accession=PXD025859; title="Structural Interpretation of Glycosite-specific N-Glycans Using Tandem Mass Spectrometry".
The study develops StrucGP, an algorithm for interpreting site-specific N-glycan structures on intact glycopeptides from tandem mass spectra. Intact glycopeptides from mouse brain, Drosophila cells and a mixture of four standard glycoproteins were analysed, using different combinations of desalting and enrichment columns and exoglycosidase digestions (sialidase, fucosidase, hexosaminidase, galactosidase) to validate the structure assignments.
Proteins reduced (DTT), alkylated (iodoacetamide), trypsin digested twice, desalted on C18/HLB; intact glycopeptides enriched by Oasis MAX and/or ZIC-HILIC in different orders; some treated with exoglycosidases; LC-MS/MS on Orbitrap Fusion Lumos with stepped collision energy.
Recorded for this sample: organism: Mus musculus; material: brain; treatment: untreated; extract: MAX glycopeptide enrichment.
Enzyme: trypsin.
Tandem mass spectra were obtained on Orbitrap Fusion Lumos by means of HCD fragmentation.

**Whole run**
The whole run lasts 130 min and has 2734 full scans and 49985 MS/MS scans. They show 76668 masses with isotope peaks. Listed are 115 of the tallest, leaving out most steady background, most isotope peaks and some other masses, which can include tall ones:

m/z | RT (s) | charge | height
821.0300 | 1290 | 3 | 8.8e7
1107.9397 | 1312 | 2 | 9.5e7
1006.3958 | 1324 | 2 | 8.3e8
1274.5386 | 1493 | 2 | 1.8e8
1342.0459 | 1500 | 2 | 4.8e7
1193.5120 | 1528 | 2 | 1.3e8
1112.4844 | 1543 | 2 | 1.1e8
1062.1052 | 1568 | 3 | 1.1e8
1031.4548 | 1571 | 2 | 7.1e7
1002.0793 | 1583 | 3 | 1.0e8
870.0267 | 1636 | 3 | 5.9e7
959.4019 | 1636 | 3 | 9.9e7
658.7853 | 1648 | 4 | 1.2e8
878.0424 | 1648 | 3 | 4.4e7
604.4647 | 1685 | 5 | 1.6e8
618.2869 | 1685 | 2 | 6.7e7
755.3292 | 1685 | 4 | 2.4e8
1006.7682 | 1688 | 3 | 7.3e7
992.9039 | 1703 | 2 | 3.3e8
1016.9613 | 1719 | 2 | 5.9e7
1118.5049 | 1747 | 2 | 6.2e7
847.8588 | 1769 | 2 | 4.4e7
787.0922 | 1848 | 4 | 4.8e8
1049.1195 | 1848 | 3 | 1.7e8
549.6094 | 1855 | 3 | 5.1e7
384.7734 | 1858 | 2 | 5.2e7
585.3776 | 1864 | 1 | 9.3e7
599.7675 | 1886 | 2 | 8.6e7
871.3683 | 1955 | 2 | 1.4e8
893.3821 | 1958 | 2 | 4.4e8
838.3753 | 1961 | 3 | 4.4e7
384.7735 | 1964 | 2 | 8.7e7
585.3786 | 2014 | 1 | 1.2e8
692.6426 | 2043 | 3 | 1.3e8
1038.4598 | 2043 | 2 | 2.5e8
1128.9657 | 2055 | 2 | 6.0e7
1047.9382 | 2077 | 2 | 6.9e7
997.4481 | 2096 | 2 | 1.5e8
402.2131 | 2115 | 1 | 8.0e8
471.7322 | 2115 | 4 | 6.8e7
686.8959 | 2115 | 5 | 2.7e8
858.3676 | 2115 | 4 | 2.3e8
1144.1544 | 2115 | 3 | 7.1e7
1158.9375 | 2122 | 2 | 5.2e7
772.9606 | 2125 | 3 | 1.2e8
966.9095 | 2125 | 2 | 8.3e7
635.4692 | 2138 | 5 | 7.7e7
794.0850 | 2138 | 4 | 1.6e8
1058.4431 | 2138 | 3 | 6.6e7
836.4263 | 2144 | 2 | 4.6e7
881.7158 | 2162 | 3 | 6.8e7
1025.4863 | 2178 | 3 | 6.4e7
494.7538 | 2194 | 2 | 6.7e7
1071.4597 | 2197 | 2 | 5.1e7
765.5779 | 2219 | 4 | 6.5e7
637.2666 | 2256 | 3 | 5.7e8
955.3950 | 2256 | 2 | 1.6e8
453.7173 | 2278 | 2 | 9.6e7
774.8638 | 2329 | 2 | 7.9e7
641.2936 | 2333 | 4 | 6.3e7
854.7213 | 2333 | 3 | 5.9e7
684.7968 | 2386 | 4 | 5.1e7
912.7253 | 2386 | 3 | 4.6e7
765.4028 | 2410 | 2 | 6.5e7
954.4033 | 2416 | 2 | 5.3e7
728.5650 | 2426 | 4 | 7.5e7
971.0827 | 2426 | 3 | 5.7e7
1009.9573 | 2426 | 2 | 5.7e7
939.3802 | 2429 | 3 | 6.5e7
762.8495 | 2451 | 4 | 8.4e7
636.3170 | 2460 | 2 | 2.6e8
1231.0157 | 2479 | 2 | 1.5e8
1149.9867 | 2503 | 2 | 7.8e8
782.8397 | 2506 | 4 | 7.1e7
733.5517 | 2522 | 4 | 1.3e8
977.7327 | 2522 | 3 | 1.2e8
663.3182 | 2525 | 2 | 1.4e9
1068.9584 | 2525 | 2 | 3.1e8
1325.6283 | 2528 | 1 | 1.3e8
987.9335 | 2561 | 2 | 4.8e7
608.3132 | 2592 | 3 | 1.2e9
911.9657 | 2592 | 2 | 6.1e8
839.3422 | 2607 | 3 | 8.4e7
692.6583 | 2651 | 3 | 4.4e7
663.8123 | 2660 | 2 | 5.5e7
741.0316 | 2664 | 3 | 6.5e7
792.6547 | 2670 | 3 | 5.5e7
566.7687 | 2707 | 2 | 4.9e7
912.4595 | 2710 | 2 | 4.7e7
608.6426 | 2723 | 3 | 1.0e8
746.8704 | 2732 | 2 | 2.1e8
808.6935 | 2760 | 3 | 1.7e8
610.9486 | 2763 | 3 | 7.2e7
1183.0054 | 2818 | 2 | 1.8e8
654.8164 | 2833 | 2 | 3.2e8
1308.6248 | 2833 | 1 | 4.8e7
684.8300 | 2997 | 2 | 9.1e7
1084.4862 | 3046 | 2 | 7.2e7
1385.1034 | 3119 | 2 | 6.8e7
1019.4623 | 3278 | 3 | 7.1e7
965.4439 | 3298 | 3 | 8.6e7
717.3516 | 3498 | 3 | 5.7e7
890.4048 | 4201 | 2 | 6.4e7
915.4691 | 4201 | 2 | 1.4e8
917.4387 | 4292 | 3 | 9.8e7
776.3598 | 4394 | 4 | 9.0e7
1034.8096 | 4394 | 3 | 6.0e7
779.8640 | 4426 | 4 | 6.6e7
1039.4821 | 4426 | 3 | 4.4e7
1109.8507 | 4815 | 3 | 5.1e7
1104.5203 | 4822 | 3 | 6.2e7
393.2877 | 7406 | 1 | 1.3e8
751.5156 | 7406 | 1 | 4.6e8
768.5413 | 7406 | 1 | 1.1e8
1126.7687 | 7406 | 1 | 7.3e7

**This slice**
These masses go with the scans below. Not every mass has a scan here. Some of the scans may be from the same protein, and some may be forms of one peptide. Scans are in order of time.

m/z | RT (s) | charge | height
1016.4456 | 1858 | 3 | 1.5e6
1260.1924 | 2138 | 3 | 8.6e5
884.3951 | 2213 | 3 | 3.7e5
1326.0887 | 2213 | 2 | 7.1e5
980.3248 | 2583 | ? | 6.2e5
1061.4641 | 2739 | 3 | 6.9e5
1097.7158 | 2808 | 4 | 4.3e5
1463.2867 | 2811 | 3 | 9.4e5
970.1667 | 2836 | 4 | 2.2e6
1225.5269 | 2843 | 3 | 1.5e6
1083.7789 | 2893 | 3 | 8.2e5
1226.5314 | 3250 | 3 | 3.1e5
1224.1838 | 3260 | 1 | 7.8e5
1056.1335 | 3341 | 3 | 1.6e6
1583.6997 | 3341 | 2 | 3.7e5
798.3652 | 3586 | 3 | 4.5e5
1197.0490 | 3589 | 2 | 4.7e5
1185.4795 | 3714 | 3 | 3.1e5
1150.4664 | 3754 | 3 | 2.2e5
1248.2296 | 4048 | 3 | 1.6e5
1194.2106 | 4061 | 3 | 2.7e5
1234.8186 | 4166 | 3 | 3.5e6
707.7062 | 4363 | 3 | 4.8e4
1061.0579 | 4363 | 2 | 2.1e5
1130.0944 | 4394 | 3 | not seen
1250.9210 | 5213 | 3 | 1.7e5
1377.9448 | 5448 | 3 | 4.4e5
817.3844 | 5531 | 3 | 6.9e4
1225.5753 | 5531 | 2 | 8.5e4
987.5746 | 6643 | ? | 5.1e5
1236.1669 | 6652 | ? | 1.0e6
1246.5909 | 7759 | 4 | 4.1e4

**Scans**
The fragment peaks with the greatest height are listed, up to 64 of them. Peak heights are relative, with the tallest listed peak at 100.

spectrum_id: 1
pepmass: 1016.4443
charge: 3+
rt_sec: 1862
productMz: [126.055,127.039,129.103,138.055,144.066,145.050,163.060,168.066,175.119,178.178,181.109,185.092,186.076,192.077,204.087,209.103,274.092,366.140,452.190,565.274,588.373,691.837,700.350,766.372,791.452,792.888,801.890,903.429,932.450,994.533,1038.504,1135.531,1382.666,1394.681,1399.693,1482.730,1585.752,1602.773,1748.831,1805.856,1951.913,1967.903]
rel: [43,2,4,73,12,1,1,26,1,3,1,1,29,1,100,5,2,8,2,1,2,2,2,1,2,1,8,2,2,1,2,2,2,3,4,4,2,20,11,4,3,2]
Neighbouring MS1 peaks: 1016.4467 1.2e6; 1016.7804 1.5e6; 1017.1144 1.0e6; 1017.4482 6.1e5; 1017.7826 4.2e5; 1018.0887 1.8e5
Call: AHNELGTN[Glycan:HexNAc5Hex3Fuc1]STSLR [90%]
From: Immunoglobulin superfamily containing leucine-rich repeat protein 2 (Islr2, Q5RKR3)
Matched peaks: 138.06 -> HexNAc fragment, 144.07 -> HexNAc fragment, 168.07 -> HexNAc-2H2O, 175.12 -> y1, 181.11 -> a2, 186.08 -> HexNAc-H2O, 204.09 -> HexNAc, 209.10 -> b2, 366.14 -> HexHexNAc, 452.19 -> b4, 565.27 -> b5, 700.35 -> Y0^2, 801.89 -> Y1^2, 903.43 -> Y2^2, 1399.69 -> Y0, 1602.77 -> Y1, 1748.83 -> Y1+Fuc, 1805.86 -> Y2, 1951.91 -> Y2+Fuc, 1967.90 -> Y3

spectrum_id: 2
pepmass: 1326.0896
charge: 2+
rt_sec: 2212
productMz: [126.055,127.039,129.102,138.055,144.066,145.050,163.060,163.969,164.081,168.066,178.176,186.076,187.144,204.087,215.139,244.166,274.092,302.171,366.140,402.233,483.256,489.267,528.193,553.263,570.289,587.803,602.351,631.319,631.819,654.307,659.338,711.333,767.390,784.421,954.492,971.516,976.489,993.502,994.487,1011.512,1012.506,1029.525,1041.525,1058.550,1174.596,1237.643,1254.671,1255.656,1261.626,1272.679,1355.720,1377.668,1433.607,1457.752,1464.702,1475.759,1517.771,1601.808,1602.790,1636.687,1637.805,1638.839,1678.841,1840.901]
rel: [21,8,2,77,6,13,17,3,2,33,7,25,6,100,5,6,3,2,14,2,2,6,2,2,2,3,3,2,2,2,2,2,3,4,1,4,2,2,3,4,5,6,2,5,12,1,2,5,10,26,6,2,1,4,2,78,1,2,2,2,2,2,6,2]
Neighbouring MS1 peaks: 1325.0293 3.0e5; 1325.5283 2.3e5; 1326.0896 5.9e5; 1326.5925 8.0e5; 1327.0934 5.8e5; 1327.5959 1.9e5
Call: TLSPTGN[Glycan:HexNAc2Hex6]ISSAPK [90%]
From: SUN domain-containing protein 1 (Sun1, Q9D666)
Matched peaks: 129.10 -> y1-H2O, 138.06 -> HexNAc fragment, 144.07 -> HexNAc fragment, 168.07 -> HexNAc-2H2O, 186.08 -> HexNAc-H2O, 187.14 -> a2, 204.09 -> HexNAc, 215.14 -> b2, 244.17 -> y2, 302.17 -> b3, 366.14 -> HexHexNAc, 402.23 -> y4, 483.26 -> int. PTGNI, 489.27 -> y5, 528.19 -> Hex2HexNAc, 570.29 -> int. PTGNIS, 602.35 -> y6, 654.31 -> b7-NH3, 767.39 -> b8-NH3, 784.42 -> b8, 954.49 -> y10-NH3, 971.52 -> y10, 1011.51 -> b11-H2O, 1029.53 -> b11, 1041.53 -> y11-NH3, 1058.55 -> y11, 1272.68 -> Y0, 1475.76 -> Y1, 1678.84 -> Y2, 1840.90 -> Y3

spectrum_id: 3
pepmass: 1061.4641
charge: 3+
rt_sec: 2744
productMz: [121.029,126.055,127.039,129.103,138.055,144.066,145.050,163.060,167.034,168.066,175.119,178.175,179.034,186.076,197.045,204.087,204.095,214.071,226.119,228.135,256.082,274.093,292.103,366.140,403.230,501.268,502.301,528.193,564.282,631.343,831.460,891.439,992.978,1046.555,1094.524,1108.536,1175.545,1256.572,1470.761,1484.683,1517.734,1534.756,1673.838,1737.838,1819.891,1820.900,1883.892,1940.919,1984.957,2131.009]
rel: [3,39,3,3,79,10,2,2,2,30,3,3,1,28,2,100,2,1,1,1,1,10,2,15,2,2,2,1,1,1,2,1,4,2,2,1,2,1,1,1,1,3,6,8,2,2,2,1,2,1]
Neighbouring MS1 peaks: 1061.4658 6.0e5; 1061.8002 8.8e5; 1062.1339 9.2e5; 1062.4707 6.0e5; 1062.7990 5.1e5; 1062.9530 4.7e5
Call: VQNM[Oxidation]SQSIEVLDR plus an N-glycan near 1648 Da; its composition is open [90%]
From: Noelin (Olfm1, O88998)
Matched peaks: 138.06 -> HexNAc fragment, 144.07 -> HexNAc fragment, 168.07 -> HexNAc-2H2O, 175.12 -> y1, 186.08 -> HexNAc-H2O, 204.09 -> HexNAc, 228.14 -> b2, 366.14 -> HexHexNAc, 403.23 -> y3, 502.30 -> y4, 528.19 -> Hex2HexNAc, 631.34 -> y5, 831.46 -> y7, 1046.56 -> y9, 1534.76 -> Y0, 1737.84 -> Y1, 1883.89 -> Y1+Fuc, 1940.92 -> Y2

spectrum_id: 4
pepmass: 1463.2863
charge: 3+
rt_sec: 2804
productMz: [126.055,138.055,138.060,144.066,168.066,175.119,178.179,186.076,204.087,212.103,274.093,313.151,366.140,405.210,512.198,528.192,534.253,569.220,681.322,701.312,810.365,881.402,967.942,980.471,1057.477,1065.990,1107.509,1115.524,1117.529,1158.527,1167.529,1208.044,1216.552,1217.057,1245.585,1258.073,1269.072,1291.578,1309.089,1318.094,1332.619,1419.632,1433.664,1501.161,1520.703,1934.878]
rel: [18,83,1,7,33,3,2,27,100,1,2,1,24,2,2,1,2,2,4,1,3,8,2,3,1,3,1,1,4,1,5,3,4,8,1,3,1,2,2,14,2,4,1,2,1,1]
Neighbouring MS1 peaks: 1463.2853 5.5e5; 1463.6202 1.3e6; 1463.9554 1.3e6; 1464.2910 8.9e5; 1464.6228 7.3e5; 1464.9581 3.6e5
Call: SDVPNTSPNSTSQHVAEFETER plus an N-glycan near 1956 Da; its composition is open [90%]
From: Receptor-type tyrosine-protein phosphatase zeta (Ptprz1, B9EKR1)
Matched peaks: 138.06 -> HexNAc fragment, 144.07 -> HexNAc fragment, 168.07 -> HexNAc-2H2O, 175.12 -> y1, 186.08 -> HexNAc-H2O, 204.09 -> HexNAc, 212.10 -> int. PN, 313.15 -> int. PNT, 366.14 -> HexHexNAc, 405.21 -> y3, 512.20 -> HexHexNAcFuc, 528.19 -> Hex2HexNAc, 534.25 -> y4, 681.32 -> y5, 701.31 -> b7, 810.37 -> y6, 881.40 -> y7, 980.47 -> y8, 1057.48 -> y19-NH3^2, 1065.99 -> y19^2, 1115.52 -> y20^2, 1117.53 -> y9, 1216.55 -> Y0^2, 1217.06 -> Y0^2 M+1, 1245.59 -> y10, 1318.09 -> Y1^2, 1332.62 -> y11, 1419.63 -> Y2^2, 1433.66 -> y12, 1520.70 -> y13

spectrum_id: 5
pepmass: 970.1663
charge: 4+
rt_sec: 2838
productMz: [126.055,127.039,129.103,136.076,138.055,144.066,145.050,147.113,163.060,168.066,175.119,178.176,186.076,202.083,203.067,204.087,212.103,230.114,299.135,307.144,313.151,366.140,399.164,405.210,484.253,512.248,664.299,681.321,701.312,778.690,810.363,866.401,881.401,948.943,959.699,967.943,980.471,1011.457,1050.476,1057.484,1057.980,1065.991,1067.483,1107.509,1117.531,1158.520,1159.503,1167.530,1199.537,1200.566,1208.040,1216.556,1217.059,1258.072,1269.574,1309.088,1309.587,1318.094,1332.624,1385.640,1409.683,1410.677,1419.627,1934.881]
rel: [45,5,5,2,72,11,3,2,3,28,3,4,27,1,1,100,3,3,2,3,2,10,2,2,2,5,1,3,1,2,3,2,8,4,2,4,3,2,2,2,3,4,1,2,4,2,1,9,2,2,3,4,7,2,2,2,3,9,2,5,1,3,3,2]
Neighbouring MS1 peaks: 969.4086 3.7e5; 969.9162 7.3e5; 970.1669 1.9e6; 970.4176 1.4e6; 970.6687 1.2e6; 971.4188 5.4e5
Call: SDVPNTSPNSTSQHVAEFETER with an N-glycan of about 1445 Da, composition not settled, taking the precursor as the M+1 isotope peak [90%]
From: Receptor-type tyrosine-protein phosphatase zeta (Ptprz1, B9EKR1)
Matched peaks: 138.06 -> HexNAc fragment, 144.07 -> HexNAc fragment, 168.07 -> HexNAc-2H2O, 175.12 -> y1, 186.08 -> HexNAc-H2O, 202.08 -> int. NS, 203.07 -> b2, 204.09 -> HexNAc, 212.10 -> int. PN, 299.14 -> int. SPN, 313.15 -> int. PNT, 366.14 -> HexHexNAc, 405.21 -> y3, 664.30 -> y5-NH3, 681.32 -> y5, 701.31 -> b7, 810.36 -> y6, 866.40 -> y15^2, 881.40 -> y7, 980.47 -> y8, 1057.48 -> y19-NH3^2, 1057.98 -> y19-NH3^2 M+1, 1065.99 -> y19^2, 1117.53 -> y9, 1216.56 -> Y0^2, 1217.06 -> Y0^2 M+1, 1318.09 -> Y1^2, 1332.62 -> y11, 1419.63 -> Y2^2

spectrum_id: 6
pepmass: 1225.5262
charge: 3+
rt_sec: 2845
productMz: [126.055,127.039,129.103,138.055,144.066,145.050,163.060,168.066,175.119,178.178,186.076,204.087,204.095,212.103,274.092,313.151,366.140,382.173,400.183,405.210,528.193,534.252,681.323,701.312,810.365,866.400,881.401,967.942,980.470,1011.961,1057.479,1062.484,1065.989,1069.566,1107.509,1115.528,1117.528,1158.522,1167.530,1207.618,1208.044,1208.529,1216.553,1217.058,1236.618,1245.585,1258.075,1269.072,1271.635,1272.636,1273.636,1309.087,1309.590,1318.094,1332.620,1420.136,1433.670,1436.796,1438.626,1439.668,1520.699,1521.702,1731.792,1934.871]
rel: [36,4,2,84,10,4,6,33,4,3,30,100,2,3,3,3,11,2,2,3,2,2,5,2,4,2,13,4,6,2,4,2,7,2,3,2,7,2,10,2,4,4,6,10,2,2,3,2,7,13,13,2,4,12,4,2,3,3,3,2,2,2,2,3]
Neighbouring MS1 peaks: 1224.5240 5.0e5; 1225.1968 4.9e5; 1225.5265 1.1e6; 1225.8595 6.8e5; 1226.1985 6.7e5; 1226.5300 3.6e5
Call: SDVPNTSPNSTSQHVAEFETER carrying about 1241 Da of N-glycan of unsettled composition, taking the precursor as the M+1 isotope peak [90%]
From: Receptor-type tyrosine-protein phosphatase zeta (Ptprz1, B9EKR1)
Matched peaks: 138.06 -> HexNAc fragment, 144.07 -> HexNAc fragment, 168.07 -> HexNAc-2H2O, 175.12 -> y1, 186.08 -> HexNAc-H2O, 204.09 -> HexNAc, 212.10 -> int. PN, 313.15 -> int. PNT, 366.14 -> HexHexNAc, 400.18 -> int. PNTS, 405.21 -> y3, 528.19 -> Hex2HexNAc, 534.25 -> y4, 681.32 -> y5, 701.31 -> b7, 810.37 -> y6, 866.40 -> y15^2, 881.40 -> y7, 980.47 -> y8, 1057.48 -> y19-NH3^2, 1065.99 -> y19^2, 1115.53 -> y20^2, 1117.53 -> y9, 1216.55 -> Y0^2, 1217.06 -> Y0^2 M+1, 1245.59 -> y10, 1318.09 -> Y1^2, 1332.62 -> y11, 1433.67 -> y12, 1520.70 -> y13, 1521.70 -> y13 M+1, 1731.79 -> y15

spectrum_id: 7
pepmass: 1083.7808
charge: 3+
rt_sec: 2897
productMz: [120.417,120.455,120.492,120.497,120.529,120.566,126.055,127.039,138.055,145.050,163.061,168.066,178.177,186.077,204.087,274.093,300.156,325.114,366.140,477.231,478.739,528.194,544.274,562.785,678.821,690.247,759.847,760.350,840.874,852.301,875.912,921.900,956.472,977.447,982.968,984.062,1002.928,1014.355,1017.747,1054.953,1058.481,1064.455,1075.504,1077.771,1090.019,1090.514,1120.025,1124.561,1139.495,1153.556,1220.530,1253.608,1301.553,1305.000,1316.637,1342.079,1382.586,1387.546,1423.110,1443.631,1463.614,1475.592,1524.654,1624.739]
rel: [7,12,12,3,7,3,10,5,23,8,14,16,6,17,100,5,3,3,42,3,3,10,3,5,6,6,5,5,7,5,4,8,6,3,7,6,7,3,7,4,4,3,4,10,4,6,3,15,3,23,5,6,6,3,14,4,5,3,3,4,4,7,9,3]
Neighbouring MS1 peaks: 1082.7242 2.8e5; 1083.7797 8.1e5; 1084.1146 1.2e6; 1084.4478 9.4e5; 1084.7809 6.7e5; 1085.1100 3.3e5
Call: TPTPLMANDSTETSEAGEEEEDHEGDSENK [60%]
From: Synaptic vesicle membrane protein VAT-1 homolog-like (Vat1l, Q80TB8), if the peptide is right
Matched peaks: 300.16 -> b3, 477.23 -> y4, 984.06 -> y27^3, 1017.75 -> y28^3, 1077.77 -> prec-H2O^3, 1305.00 -> y24^2, 1475.59 -> y27^2

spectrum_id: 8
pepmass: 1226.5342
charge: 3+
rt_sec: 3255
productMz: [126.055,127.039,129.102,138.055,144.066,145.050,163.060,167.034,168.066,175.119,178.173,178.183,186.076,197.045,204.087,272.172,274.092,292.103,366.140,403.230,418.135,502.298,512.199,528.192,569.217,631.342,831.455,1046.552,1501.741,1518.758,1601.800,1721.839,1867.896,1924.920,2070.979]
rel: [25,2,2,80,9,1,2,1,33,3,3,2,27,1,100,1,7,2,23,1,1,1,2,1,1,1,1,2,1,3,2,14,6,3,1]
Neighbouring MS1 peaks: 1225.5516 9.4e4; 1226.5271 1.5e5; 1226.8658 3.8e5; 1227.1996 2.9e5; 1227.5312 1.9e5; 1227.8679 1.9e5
Call: VQNMSQSIEVLDR with an N-glycan of about 2159 Da, composition not settled [90%]
From: Noelin (Olfm1, O88998)
Matched peaks: 138.06 -> HexNAc fragment, 144.07 -> HexNAc fragment, 168.07 -> HexNAc-2H2O, 175.12 -> y1, 186.08 -> HexNAc-H2O, 204.09 -> HexNAc, 366.14 -> HexHexNAc, 403.23 -> y3, 502.30 -> y4, 512.20 -> HexHexNAcFuc, 528.19 -> Hex2HexNAc, 631.34 -> y5, 831.46 -> y7, 1046.55 -> y9, 1518.76 -> Y0, 1721.84 -> Y1, 1867.90 -> Y1+Fuc, 1924.92 -> Y2, 2070.98 -> Y2+Fuc

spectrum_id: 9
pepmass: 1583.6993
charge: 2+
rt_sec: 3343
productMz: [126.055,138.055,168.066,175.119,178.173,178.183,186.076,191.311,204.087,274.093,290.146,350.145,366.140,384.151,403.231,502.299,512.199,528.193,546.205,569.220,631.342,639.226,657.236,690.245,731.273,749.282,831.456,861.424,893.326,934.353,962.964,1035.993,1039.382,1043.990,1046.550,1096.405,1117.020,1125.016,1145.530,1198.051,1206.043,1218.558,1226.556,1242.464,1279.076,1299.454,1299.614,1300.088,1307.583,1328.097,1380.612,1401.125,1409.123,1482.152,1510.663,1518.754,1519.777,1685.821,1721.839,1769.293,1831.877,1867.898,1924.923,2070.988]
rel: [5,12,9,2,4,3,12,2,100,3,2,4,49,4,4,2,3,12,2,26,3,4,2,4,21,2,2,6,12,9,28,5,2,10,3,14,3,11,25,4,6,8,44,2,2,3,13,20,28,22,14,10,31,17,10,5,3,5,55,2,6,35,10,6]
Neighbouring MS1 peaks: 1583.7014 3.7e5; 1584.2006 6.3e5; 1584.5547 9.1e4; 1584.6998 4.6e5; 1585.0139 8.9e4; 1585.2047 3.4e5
Call: VQNMSQSIEVLDR, glycosylated (about 1648 Da of glycan, composition uncertain) [90%]
From: Noelin (Olfm1, O88998)
Matched peaks: 138.06 -> HexNAc fragment, 168.07 -> HexNAc-2H2O, 175.12 -> y1, 186.08 -> HexNAc-H2O, 204.09 -> HexNAc, 290.15 -> y2, 366.14 -> HexHexNAc, 403.23 -> y3, 502.30 -> y4, 512.20 -> HexHexNAcFuc, 528.19 -> Hex2HexNAc, 631.34 -> y5, 831.46 -> y7, 861.42 -> Y1^2, 962.96 -> Y2^2, 1035.99 -> Y2+Fuc^2, 1043.99 -> Y3^2, 1046.55 -> y9, 1125.02 -> Y4^2, 1206.04 -> Y5^2, 1518.75 -> Y0, 1721.84 -> Y1, 1867.90 -> Y1+Fuc, 1924.92 -> Y2, 2070.99 -> Y2+Fuc

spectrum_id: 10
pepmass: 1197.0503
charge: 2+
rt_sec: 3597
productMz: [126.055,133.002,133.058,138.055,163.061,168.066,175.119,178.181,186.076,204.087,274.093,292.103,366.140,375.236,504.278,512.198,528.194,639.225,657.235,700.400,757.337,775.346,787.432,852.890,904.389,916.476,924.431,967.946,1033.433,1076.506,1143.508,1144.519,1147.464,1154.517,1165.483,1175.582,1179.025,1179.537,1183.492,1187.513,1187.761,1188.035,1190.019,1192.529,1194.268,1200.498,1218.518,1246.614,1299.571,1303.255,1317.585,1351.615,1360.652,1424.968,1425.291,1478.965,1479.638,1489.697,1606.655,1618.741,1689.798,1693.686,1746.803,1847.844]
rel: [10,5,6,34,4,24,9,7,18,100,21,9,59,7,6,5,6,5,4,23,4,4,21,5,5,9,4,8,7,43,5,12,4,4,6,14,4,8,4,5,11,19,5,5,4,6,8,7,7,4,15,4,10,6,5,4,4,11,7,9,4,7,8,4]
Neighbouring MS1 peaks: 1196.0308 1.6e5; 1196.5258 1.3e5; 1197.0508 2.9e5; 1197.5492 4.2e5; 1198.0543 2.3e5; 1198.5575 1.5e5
Call: EDTLSTGAEENAVC[Carbamidomethyl]ESPVETVR [99%]
From: Breast carcinoma-amplified sequence 1 homolog (Bcas1, Q80YN3)
Matched peaks: 175.12 -> y1, 375.24 -> y3, 504.28 -> y4, 700.40 -> y6, 757.34 -> b8-H2O, 775.35 -> b8, 787.43 -> y7, 904.39 -> b9, 916.48 -> y8, 924.43 -> y17^2, 967.95 -> y18^2, 1033.43 -> b10, 1076.51 -> y9, 1175.58 -> y10, 1188.04 -> prec-H2O^2, 1200.50 -> b12-H2O, 1218.52 -> b12, 1246.61 -> y11, 1299.57 -> b13-H2O, 1317.59 -> b13, 1360.65 -> y12, 1489.70 -> y13, 1606.66 -> b15, 1618.74 -> y14, 1693.69 -> b16, 1746.80 -> y16, 1847.84 -> y17

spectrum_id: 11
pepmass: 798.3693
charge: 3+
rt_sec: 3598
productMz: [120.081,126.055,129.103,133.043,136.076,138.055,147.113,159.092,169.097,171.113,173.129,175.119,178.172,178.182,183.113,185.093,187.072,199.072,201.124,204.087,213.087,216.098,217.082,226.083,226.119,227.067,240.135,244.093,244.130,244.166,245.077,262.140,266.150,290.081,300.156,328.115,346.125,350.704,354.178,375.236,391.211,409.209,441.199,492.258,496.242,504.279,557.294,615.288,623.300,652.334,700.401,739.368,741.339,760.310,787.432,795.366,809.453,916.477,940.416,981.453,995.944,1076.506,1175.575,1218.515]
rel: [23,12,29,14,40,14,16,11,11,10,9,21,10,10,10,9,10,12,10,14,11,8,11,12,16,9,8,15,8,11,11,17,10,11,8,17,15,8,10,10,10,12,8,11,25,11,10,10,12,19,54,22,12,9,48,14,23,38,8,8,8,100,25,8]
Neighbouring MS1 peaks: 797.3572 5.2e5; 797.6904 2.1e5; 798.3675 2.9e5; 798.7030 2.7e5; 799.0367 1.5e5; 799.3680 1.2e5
The same neutral mass as scan 10, in a different charge state and at about the same time. Recurring here: that scan's y1, y3, y4, y6, y7, y8, y9 and y10.
Call: EDTLSTGAEENAVC[Carbamidomethyl]ESPVETVR [90%]
From: Breast carcinoma-amplified sequence 1 homolog (Bcas1, Q80YN3)
Matched peaks: 133.04 -> immonium C(cam), 171.11 -> int. AV, 173.13 -> int. LS-CO, 175.12 -> y1, 183.11 -> int. LS-H2O, 185.09 -> int. SP, 201.12 -> int. LS, 216.10 -> int. EN-CO, 217.08 -> a2, 226.08 -> int. EN-H2O, 227.07 -> b2-H2O, 244.09 -> int. EN, 244.13 -> y4-NH3^2, 245.08 -> b2, 290.08 -> int. C[Carbamidomethyl]E, 328.12 -> b3-H2O, 346.13 -> b3, 350.70 -> y6^2, 375.24 -> y3, 441.20 -> b4-H2O, 504.28 -> y4, 700.40 -> y6, 787.43 -> y7, 916.48 -> y8, 1076.51 -> y9, 1175.58 -> y10, 1218.52 -> b12

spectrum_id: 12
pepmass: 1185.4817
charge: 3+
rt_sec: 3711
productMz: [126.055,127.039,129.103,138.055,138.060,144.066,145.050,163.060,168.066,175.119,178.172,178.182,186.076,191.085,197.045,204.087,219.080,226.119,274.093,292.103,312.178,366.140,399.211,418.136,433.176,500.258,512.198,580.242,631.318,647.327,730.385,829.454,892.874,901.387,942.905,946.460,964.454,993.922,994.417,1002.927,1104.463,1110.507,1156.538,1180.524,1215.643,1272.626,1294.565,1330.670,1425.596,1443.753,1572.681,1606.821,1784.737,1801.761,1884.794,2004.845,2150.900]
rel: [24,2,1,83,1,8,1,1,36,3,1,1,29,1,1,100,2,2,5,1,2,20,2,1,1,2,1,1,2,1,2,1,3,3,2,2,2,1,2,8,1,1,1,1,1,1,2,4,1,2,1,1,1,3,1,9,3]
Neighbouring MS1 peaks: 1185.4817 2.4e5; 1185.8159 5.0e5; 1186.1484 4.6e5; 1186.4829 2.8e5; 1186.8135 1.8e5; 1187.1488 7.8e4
Call: SMVDFMNTDNFTSHR, glycosylated (about 1753 Da of glycan, composition uncertain) [90%]
From: Noelin (Olfm1, O88998)
Matched peaks: 138.06 -> HexNAc fragment, 144.07 -> HexNAc fragment, 168.07 -> HexNAc-2H2O, 175.12 -> y1, 186.08 -> HexNAc-H2O, 191.09 -> a2, 204.09 -> HexNAc, 219.08 -> b2, 312.18 -> y2, 366.14 -> HexHexNAc, 399.21 -> y3, 433.18 -> b4, 500.26 -> y4, 512.20 -> HexHexNAcFuc, 580.24 -> b5, 647.33 -> y5, 901.39 -> Y0^2, 1002.93 -> Y1^2, 1104.46 -> Y2^2, 1801.76 -> Y0, 2004.85 -> Y1, 2150.90 -> Y1+Fuc

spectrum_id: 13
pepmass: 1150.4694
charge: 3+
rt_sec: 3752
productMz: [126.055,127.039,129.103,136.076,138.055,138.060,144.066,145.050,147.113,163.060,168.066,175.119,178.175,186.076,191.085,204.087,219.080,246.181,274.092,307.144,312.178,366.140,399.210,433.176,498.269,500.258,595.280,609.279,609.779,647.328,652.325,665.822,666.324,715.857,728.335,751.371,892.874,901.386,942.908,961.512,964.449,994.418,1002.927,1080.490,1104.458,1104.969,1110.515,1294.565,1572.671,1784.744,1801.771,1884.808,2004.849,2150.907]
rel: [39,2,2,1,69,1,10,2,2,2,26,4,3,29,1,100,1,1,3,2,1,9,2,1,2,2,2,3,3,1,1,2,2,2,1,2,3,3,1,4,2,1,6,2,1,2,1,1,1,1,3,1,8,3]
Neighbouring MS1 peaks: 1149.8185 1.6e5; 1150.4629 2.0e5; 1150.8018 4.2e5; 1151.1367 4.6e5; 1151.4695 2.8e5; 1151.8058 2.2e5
Call: SMVDFMNTDN[Glycan:HexNAc5Hex3Fuc1]FTSHR [90%]
From: Noelin (Olfm1, O88998)
Matched peaks: 138.06 -> HexNAc fragment, 144.07 -> HexNAc fragment, 168.07 -> HexNAc-2H2O, 175.12 -> y1, 186.08 -> HexNAc-H2O, 191.09 -> a2, 204.09 -> HexNAc, 219.08 -> b2, 312.18 -> y2, 366.14 -> HexHexNAc, 399.21 -> y3, 433.18 -> b4, 500.26 -> y4, 647.33 -> y5, 901.39 -> Y0^2, 1002.93 -> Y1^2, 1104.46 -> Y2^2, 1104.97 -> Y2^2 M+1, 1801.77 -> Y0, 2004.85 -> Y1, 2150.91 -> Y1+Fuc

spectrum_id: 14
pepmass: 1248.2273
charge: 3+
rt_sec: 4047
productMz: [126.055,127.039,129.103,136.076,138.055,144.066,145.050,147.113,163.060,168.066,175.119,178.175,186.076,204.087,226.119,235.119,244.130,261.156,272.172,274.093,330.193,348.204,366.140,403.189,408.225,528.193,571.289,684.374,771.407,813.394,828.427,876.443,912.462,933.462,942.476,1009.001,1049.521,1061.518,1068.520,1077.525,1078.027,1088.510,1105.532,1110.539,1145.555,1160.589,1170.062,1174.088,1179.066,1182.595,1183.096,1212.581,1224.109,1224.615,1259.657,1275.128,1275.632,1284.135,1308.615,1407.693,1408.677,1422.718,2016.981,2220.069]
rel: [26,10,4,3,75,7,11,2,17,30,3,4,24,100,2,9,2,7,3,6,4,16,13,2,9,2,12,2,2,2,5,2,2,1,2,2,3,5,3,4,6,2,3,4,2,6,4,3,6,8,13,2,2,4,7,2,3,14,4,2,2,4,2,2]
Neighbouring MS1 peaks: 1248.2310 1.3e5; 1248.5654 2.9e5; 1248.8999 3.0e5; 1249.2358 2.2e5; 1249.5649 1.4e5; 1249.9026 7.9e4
Call: LPHPWSGTGQVVYNGSIYFNK, glycosylated (about 1378 Da of glycan, composition uncertain) [90%]
From: Noelin (Olfm1, O88998)
Matched peaks: 129.10 -> y1-H2O, 136.08 -> immonium Y, 138.06 -> HexNAc fragment, 144.07 -> HexNAc fragment, 147.11 -> y1, 168.07 -> HexNAc-2H2O, 186.08 -> HexNAc-H2O, 204.09 -> HexNAc, 235.12 -> int. PH, 244.13 -> y2-NH3, 261.16 -> y2, 330.19 -> b3-H2O, 348.20 -> b3, 366.14 -> HexHexNAc, 408.23 -> y3, 528.19 -> Hex2HexNAc, 571.29 -> y4, 684.37 -> y5, 771.41 -> y6, 828.43 -> y7, 876.44 -> b8, 933.46 -> b9, 942.48 -> y8, 1009.00 -> y18^2, 1061.52 -> b10, 1068.52 -> y19-H2O^2, 1077.53 -> y19^2, 1078.03 -> y19^2 M+1, 1088.51 -> y9-NH3, 1105.53 -> y9, 1160.59 -> b11, 1182.60 -> Y0^2, 1183.10 -> Y0^2 M+1, 1259.66 -> b12, 1284.14 -> Y1^2, 1422.72 -> b13, 2016.98 -> y18

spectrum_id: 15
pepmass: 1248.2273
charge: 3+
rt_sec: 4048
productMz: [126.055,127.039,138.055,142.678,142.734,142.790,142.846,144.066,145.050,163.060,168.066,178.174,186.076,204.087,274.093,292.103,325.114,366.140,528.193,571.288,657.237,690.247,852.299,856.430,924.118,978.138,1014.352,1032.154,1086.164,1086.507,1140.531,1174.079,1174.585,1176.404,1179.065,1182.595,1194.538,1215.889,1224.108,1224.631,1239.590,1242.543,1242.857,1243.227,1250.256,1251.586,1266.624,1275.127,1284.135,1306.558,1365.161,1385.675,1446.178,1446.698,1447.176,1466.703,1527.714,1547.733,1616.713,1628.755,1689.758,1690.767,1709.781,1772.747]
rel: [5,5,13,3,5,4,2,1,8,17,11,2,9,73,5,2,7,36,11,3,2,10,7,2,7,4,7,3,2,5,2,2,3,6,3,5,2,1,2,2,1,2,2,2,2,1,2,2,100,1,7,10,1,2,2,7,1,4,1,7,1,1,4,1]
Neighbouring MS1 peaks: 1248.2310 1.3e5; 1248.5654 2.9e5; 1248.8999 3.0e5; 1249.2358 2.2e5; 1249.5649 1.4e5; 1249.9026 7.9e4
Call: no reliable match

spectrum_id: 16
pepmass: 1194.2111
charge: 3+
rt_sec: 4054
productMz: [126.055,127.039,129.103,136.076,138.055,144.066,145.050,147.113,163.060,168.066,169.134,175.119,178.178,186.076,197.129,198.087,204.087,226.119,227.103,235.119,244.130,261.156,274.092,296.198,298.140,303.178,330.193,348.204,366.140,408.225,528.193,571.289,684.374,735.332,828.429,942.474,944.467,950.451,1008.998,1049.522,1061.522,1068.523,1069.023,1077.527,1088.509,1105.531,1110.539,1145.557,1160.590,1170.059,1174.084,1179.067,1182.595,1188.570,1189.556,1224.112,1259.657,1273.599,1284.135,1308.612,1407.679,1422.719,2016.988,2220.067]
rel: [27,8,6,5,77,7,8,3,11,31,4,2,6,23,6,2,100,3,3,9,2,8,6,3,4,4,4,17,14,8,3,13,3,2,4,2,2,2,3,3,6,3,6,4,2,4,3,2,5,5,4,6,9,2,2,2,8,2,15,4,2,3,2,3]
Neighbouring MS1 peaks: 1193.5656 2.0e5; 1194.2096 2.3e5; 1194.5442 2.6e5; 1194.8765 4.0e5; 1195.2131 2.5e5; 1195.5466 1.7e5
Call: LPHPWSGTGQVVYN[Glycan:HexNAc2Hex5]GSIYFNK [90%]
From: Noelin (Olfm1, O88998)
Matched peaks: 129.10 -> y1-H2O, 136.08 -> immonium Y, 138.06 -> HexNAc fragment, 144.07 -> HexNAc fragment, 147.11 -> y1, 168.07 -> HexNAc-2H2O, 186.08 -> HexNAc-H2O, 204.09 -> HexNAc, 235.12 -> int. PH, 244.13 -> y2-NH3, 261.16 -> y2, 330.19 -> b3-H2O, 348.20 -> b3, 366.14 -> HexHexNAc, 408.23 -> y3, 528.19 -> Hex2HexNAc, 571.29 -> y4, 684.37 -> y5, 828.43 -> y7, 942.47 -> y8, 1009.00 -> y18^2, 1061.52 -> b10, 1068.52 -> y19-H2O^2, 1069.02 -> y19-NH3^2, 1077.53 -> y19^2, 1088.51 -> y9-NH3, 1105.53 -> y9, 1160.59 -> b11, 1182.60 -> Y0^2, 1259.66 -> b12, 1284.14 -> Y1^2, 1422.72 -> b13, 2016.99 -> y18

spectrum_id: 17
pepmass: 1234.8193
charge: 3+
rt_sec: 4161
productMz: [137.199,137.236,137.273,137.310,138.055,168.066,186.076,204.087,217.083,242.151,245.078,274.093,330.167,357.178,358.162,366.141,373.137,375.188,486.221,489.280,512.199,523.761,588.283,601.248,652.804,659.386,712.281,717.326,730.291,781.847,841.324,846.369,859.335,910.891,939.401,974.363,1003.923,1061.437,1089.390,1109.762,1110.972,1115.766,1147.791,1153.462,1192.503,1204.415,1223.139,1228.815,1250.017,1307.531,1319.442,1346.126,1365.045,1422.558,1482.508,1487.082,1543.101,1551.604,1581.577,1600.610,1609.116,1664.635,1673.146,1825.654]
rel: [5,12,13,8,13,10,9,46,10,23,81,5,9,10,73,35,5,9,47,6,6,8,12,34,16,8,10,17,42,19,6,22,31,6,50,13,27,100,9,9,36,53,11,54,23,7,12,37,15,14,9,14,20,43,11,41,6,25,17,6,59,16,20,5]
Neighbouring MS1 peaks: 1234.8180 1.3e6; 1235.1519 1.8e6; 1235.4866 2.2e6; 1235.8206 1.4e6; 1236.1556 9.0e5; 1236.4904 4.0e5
Call: DEIQDEEDDDDYVDEGEEEEEEEEEGLRGEK [99%]
From: Acidic leucine-rich nuclear phosphoprotein 32 family member E (Anp32e, P97822)
Matched peaks: 217.08 -> a2, 242.15 -> int. IQ, 245.08 -> b2, 330.17 -> a3, 357.18 -> int. IQD, 358.16 -> b3, 373.14 -> int. QDE, 486.22 -> b4, 489.28 -> y4, 523.76 -> y9^2, 588.28 -> y10^2, 601.25 -> b5, 652.80 -> y11^2, 659.39 -> y6, 712.28 -> b6-H2O, 717.33 -> y12^2, 730.29 -> b6, 781.85 -> y13^2, 841.32 -> b7-H2O, 846.37 -> y14^2, 859.34 -> b7, 910.89 -> y15^2, 939.40 -> y16^2, 974.36 -> b8, 1003.92 -> y17^2, 1061.44 -> y18^2, 1089.39 -> b9, 1110.97 -> y19^2, 1115.77 -> y28^3, 1153.46 -> y29^3, 1192.50 -> y20^2, 1204.42 -> b10, 1228.82 -> prec-H2O^3, 1250.02 -> y21^2, 1307.53 -> y22^2, 1319.44 -> b11, 1365.05 -> y23^2, 1422.56 -> y24^2, 1482.51 -> b12, 1487.08 -> y25^2, 1543.10 -> y26-NH3^2, 1551.60 -> y26^2, 1581.58 -> b13, 1600.61 -> y27-NH3^2, 1609.12 -> y27^2, 1664.64 -> y28-NH3^2, 1673.15 -> y28^2, 1825.65 -> b15

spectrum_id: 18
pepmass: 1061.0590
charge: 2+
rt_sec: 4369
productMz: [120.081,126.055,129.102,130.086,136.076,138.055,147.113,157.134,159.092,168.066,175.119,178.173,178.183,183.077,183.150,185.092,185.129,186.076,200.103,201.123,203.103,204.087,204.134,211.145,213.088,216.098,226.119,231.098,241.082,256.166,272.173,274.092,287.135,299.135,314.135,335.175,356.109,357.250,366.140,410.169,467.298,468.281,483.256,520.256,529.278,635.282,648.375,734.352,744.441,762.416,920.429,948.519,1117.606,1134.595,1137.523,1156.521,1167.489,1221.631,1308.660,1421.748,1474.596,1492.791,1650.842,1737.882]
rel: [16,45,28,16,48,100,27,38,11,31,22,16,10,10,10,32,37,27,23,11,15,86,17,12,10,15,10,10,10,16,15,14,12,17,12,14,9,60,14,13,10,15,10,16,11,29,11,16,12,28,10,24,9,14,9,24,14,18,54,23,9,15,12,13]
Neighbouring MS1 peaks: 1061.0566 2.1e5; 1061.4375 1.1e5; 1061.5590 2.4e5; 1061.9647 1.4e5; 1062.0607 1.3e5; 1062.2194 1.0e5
Call: AIAQSGTAISSWSVNYQPLK [99%]
From: Neuroligin-2 (Nlgn2, Q69ZK9)
Matched peaks: 129.10 -> y1-H2O, 130.09 -> y1-NH3, 136.08 -> immonium Y, 147.11 -> y1, 157.13 -> a2, 159.09 -> immonium W, 185.13 -> b2, 256.17 -> b3, 287.14 -> int. AQS, 357.25 -> y3, 467.30 -> y4-H2O, 468.28 -> y4-NH3, 648.38 -> y5, 762.42 -> y6, 948.52 -> y8, 1134.60 -> y9, 1221.63 -> y10, 1308.66 -> y11, 1421.75 -> y12, 1492.79 -> y13, 1650.84 -> y15, 1737.88 -> y16

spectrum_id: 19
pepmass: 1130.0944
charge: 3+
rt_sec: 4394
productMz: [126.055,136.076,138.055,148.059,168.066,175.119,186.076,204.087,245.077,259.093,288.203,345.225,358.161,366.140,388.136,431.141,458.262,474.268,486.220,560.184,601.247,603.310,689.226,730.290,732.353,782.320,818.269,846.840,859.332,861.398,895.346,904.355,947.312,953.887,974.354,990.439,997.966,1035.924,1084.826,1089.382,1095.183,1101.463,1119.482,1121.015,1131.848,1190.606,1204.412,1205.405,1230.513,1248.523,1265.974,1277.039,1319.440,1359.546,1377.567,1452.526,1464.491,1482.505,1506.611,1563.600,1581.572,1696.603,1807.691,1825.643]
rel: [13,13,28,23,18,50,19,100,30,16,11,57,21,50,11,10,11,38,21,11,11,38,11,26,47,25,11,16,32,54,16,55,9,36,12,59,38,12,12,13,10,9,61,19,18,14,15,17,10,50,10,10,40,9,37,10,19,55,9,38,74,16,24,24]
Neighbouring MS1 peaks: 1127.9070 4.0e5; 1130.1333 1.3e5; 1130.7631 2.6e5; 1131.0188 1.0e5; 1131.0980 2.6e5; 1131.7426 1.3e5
Relative to scan 17, the neutral mass is about 314.17 Da lighter. The peaks in common include that scan's b7, b8, b9, b10, b11, b12, b13 and b15. Moved by the same mass, divided by the ion's charge: that scan's y16^2 to 782.32 (y13^2 here), y17^2 to 846.84 (y14^2 here), y18^2 to 904.36 (y15^2 here), y19^2 to 953.89 (y16^2 here).
Call: DEIQDEEDDDDYVDEGEEEEEEEEEGLR [99%]
From: Acidic leucine-rich nuclear phosphoprotein 32 family member E (Anp32e, P97822)
Matched peaks: 136.08 -> immonium Y, 175.12 -> y1, 245.08 -> b2, 259.09 -> int. EE, 288.20 -> y2, 345.23 -> y3, 358.16 -> b3, 388.14 -> int. EEE, 431.14 -> int. DEGE, 474.27 -> y4, 486.22 -> b4, 601.25 -> b5, 603.31 -> y5, 730.29 -> b6, 732.35 -> y6, 782.32 -> y13^2, 846.84 -> y14^2, 859.33 -> b7, 861.40 -> y7, 895.35 -> y15-H2O^2, 904.36 -> y15^2, 953.89 -> y16^2, 974.35 -> b8, 990.44 -> y8, 1089.38 -> b9, 1101.46 -> y9-H2O, 1119.48 -> y9, 1204.41 -> b10, 1205.41 -> b10 M+1, 1230.51 -> y10-H2O, 1248.52 -> y10, 1319.44 -> b11, 1359.55 -> y11-H2O, 1377.57 -> y11, 1464.49 -> b12-H2O, 1482.51 -> b12, 1506.61 -> y12, 1581.57 -> b13, 1696.60 -> b14, 1807.69 -> y15, 1825.64 -> b15

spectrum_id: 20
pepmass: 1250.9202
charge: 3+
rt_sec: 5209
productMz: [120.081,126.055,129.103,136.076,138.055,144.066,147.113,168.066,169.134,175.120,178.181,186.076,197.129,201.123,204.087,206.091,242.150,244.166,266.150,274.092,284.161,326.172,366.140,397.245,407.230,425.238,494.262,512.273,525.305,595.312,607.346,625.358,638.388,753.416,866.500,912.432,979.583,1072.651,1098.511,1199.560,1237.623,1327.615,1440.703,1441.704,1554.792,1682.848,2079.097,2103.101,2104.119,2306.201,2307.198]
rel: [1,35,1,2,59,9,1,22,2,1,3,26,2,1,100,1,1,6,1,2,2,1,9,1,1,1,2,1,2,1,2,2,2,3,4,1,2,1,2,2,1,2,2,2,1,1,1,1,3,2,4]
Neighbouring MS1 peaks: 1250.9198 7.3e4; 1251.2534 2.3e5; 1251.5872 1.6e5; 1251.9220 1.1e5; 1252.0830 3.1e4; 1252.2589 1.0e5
Call: LDPVSLQILQTWNTSYPK with an N-glycan of about 1648 Da, composition not settled [90%]
From: Noelin (Olfm1, O88998)
Matched peaks: 129.10 -> y1-H2O, 136.08 -> immonium Y, 138.06 -> HexNAc fragment, 144.07 -> HexNAc fragment, 147.11 -> y1, 168.07 -> HexNAc-2H2O, 169.13 -> int. PV-CO, 186.08 -> HexNAc-H2O, 197.13 -> int. PV, 201.12 -> a2, 204.09 -> HexNAc, 242.15 -> int. LQ, 244.17 -> y2, 266.15 -> int. PVS-H2O, 284.16 -> int. PVS, 326.17 -> b3, 366.14 -> HexHexNAc, 397.25 -> a4, 407.23 -> y3, 425.24 -> b4, 494.26 -> y4, 512.27 -> b5, 525.31 -> int. PVSLQ, 595.31 -> y5, 607.35 -> b6-H2O, 625.36 -> b6, 638.39 -> int. PVSLQI, 753.42 -> b7, 866.50 -> b8, 979.58 -> b9, 1237.62 -> y10, 2103.10 -> Y0, 2104.12 -> Y0 M+1, 2306.20 -> Y1

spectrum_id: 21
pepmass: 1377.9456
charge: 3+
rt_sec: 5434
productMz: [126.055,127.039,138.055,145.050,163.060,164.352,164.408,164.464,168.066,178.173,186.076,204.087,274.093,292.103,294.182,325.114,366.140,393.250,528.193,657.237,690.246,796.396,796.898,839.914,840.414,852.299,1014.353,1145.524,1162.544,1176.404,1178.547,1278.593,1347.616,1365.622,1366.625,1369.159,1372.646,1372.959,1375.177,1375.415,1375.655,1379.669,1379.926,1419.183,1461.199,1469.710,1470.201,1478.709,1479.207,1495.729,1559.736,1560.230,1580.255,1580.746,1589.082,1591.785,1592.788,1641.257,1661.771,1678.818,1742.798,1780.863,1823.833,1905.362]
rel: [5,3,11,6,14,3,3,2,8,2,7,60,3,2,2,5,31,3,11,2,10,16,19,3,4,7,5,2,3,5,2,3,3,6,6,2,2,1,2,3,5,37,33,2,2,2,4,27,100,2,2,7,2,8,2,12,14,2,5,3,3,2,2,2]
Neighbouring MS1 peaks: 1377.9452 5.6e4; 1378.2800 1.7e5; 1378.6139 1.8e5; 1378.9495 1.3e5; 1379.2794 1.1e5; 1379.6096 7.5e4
Call: not identified

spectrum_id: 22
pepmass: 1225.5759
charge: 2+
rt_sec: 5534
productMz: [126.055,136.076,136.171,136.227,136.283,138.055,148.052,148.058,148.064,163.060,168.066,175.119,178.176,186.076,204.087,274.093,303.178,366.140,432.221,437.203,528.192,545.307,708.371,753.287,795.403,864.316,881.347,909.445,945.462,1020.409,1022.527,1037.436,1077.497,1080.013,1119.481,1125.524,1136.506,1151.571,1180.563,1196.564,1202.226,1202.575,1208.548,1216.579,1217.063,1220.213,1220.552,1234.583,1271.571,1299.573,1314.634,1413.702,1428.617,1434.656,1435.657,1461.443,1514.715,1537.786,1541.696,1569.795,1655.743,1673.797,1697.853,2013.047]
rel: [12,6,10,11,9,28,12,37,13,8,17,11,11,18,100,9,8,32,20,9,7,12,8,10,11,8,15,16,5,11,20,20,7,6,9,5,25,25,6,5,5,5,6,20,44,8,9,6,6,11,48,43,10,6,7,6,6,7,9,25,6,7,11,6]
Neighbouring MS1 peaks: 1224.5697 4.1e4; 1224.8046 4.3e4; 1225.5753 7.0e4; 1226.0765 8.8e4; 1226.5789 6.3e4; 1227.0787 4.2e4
Call: YQDTNMQGVVYELNSYIEQR [99%]
From: cAMP and cAMP-inhibited cGMP 3',5'-cyclic phosphodiesterase 10A (PDE10A, Q9Y233, Homo sapiens)
Matched peaks: 136.08 -> immonium Y, 175.12 -> y1, 303.18 -> y2, 432.22 -> y3, 545.31 -> y4, 708.37 -> y5, 753.29 -> b6, 795.40 -> y6, 864.32 -> b7-NH3, 881.35 -> b7, 909.45 -> y7, 1020.41 -> b9-NH3, 1022.53 -> y8, 1037.44 -> b9, 1080.01 -> y18^2, 1119.48 -> b10-NH3, 1136.51 -> b10, 1151.57 -> y9, 1217.06 -> prec-NH3^2, 1271.57 -> a11, 1299.57 -> b11, 1314.63 -> y10, 1413.70 -> y11, 1428.62 -> b12, 1541.70 -> b13, 1569.80 -> y13, 1655.74 -> b14, 1697.85 -> y14

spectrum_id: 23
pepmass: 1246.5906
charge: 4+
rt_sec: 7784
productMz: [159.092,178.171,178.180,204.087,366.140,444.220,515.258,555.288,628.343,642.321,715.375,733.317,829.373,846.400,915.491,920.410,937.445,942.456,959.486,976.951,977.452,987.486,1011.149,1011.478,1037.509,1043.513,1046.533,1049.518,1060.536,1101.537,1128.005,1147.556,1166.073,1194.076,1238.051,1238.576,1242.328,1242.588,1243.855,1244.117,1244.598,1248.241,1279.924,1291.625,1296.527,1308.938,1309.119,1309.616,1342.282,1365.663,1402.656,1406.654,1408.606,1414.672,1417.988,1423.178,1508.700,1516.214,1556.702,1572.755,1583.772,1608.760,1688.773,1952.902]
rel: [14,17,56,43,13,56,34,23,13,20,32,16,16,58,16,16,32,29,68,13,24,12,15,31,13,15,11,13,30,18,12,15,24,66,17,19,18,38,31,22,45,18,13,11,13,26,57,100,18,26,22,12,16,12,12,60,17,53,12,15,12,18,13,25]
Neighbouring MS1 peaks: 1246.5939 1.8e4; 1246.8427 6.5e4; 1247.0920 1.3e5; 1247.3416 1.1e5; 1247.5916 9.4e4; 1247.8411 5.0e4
Call: no confident match

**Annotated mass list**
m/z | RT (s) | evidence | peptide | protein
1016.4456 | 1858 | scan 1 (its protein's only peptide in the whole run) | AHNELGTN[Glycan:HexNAc5Hex3Fuc1]STSLR | Islr2 (rests on one peptide)
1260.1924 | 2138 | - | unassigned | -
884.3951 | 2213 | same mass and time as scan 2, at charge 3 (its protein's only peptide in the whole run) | TLSPTGN[Glycan:HexNAc2Hex6]ISSAPK | Sun1 (rests on one peptide)
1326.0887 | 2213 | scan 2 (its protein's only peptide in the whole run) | TLSPTGN[Glycan:HexNAc2Hex6]ISSAPK | Sun1 (rests on one peptide)
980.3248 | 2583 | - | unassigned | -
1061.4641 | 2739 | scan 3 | VQNM[Oxidation]SQSIEVLDR carrying about 1648 Da of N-glycan of unsettled composition | Olfm1
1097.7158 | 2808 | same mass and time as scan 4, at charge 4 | SDVPNTSPNSTSQHVAEFETER, glycosylated (about 1956 Da of glycan, composition uncertain) | Ptprz1
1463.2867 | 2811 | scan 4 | SDVPNTSPNSTSQHVAEFETER, glycosylated (about 1956 Da of glycan, composition uncertain) | Ptprz1
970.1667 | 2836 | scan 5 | SDVPNTSPNSTSQHVAEFETER, glycosylated (about 1445 Da of glycan, composition uncertain), taking the precursor as the M+1 isotope peak | Ptprz1
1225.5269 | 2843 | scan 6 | SDVPNTSPNSTSQHVAEFETER carrying about 1241 Da of N-glycan of unsettled composition, taking the precursor as the M+1 isotope peak | Ptprz1
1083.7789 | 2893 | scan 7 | TPTPLMANDSTETSEAGEEEEDHEGDSENK (uncertain) | Vat1l, if the peptide is right
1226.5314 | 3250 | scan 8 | VQNMSQSIEVLDR plus an N-glycan near 2159 Da; its composition is open | Olfm1
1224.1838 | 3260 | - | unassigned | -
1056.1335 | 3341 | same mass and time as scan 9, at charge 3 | VQNMSQSIEVLDR with an N-glycan of about 1648 Da, composition not settled | Olfm1
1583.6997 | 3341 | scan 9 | VQNMSQSIEVLDR with an N-glycan of about 1648 Da, composition not settled | Olfm1
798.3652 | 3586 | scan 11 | EDTLSTGAEENAVC[Carbamidomethyl]ESPVETVR | Bcas1
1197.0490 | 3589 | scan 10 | EDTLSTGAEENAVC[Carbamidomethyl]ESPVETVR | Bcas1
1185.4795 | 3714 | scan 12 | SMVDFMNTDNFTSHR with an N-glycan of about 1753 Da, composition not settled | Olfm1
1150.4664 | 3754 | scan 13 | SMVDFMNTDN[Glycan:HexNAc5Hex3Fuc1]FTSHR | Olfm1
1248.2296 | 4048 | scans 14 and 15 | LPHPWSGTGQVVYNGSIYFNK plus an N-glycan near 1378 Da; its composition is open | Olfm1
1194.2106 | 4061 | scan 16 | LPHPWSGTGQVVYN[Glycan:HexNAc2Hex5]GSIYFNK | Olfm1
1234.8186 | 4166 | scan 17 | DEIQDEEDDDDYVDEGEEEEEEEEEGLRGEK | Anp32e
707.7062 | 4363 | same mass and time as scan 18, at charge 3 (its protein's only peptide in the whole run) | AIAQSGTAISSWSVNYQPLK | Nlgn2 (rests on one peptide)
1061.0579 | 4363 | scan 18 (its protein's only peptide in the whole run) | AIAQSGTAISSWSVNYQPLK | Nlgn2 (rests on one peptide)
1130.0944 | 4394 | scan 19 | DEIQDEEDDDDYVDEGEEEEEEEEEGLR | Anp32e
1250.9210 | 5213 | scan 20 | LDPVSLQILQTWNTSYPK carrying about 1648 Da of N-glycan of unsettled composition | Olfm1
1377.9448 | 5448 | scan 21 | unassigned | -
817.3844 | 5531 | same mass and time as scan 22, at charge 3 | YQDTNMQGVVYELNSYIEQR | PDE10A
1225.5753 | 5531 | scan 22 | YQDTNMQGVVYELNSYIEQR | PDE10A
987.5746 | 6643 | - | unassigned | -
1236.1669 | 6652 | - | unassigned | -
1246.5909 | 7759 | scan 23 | unassigned | -

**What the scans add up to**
- Scans 3, 8, 9, 12, 13, 14, 16 and 20: 4 peptides of Noelin (Olfm1, O88998). These scans cover residues 101-113, 279-314 and 382-399 of its 485 residues.
- Scans 17 and 19: 2 peptides of Acidic leucine-rich nuclear phosphoprotein 32 family member E (Anp32e, P97822). These scans cover residues 216-246 of its 260 residues.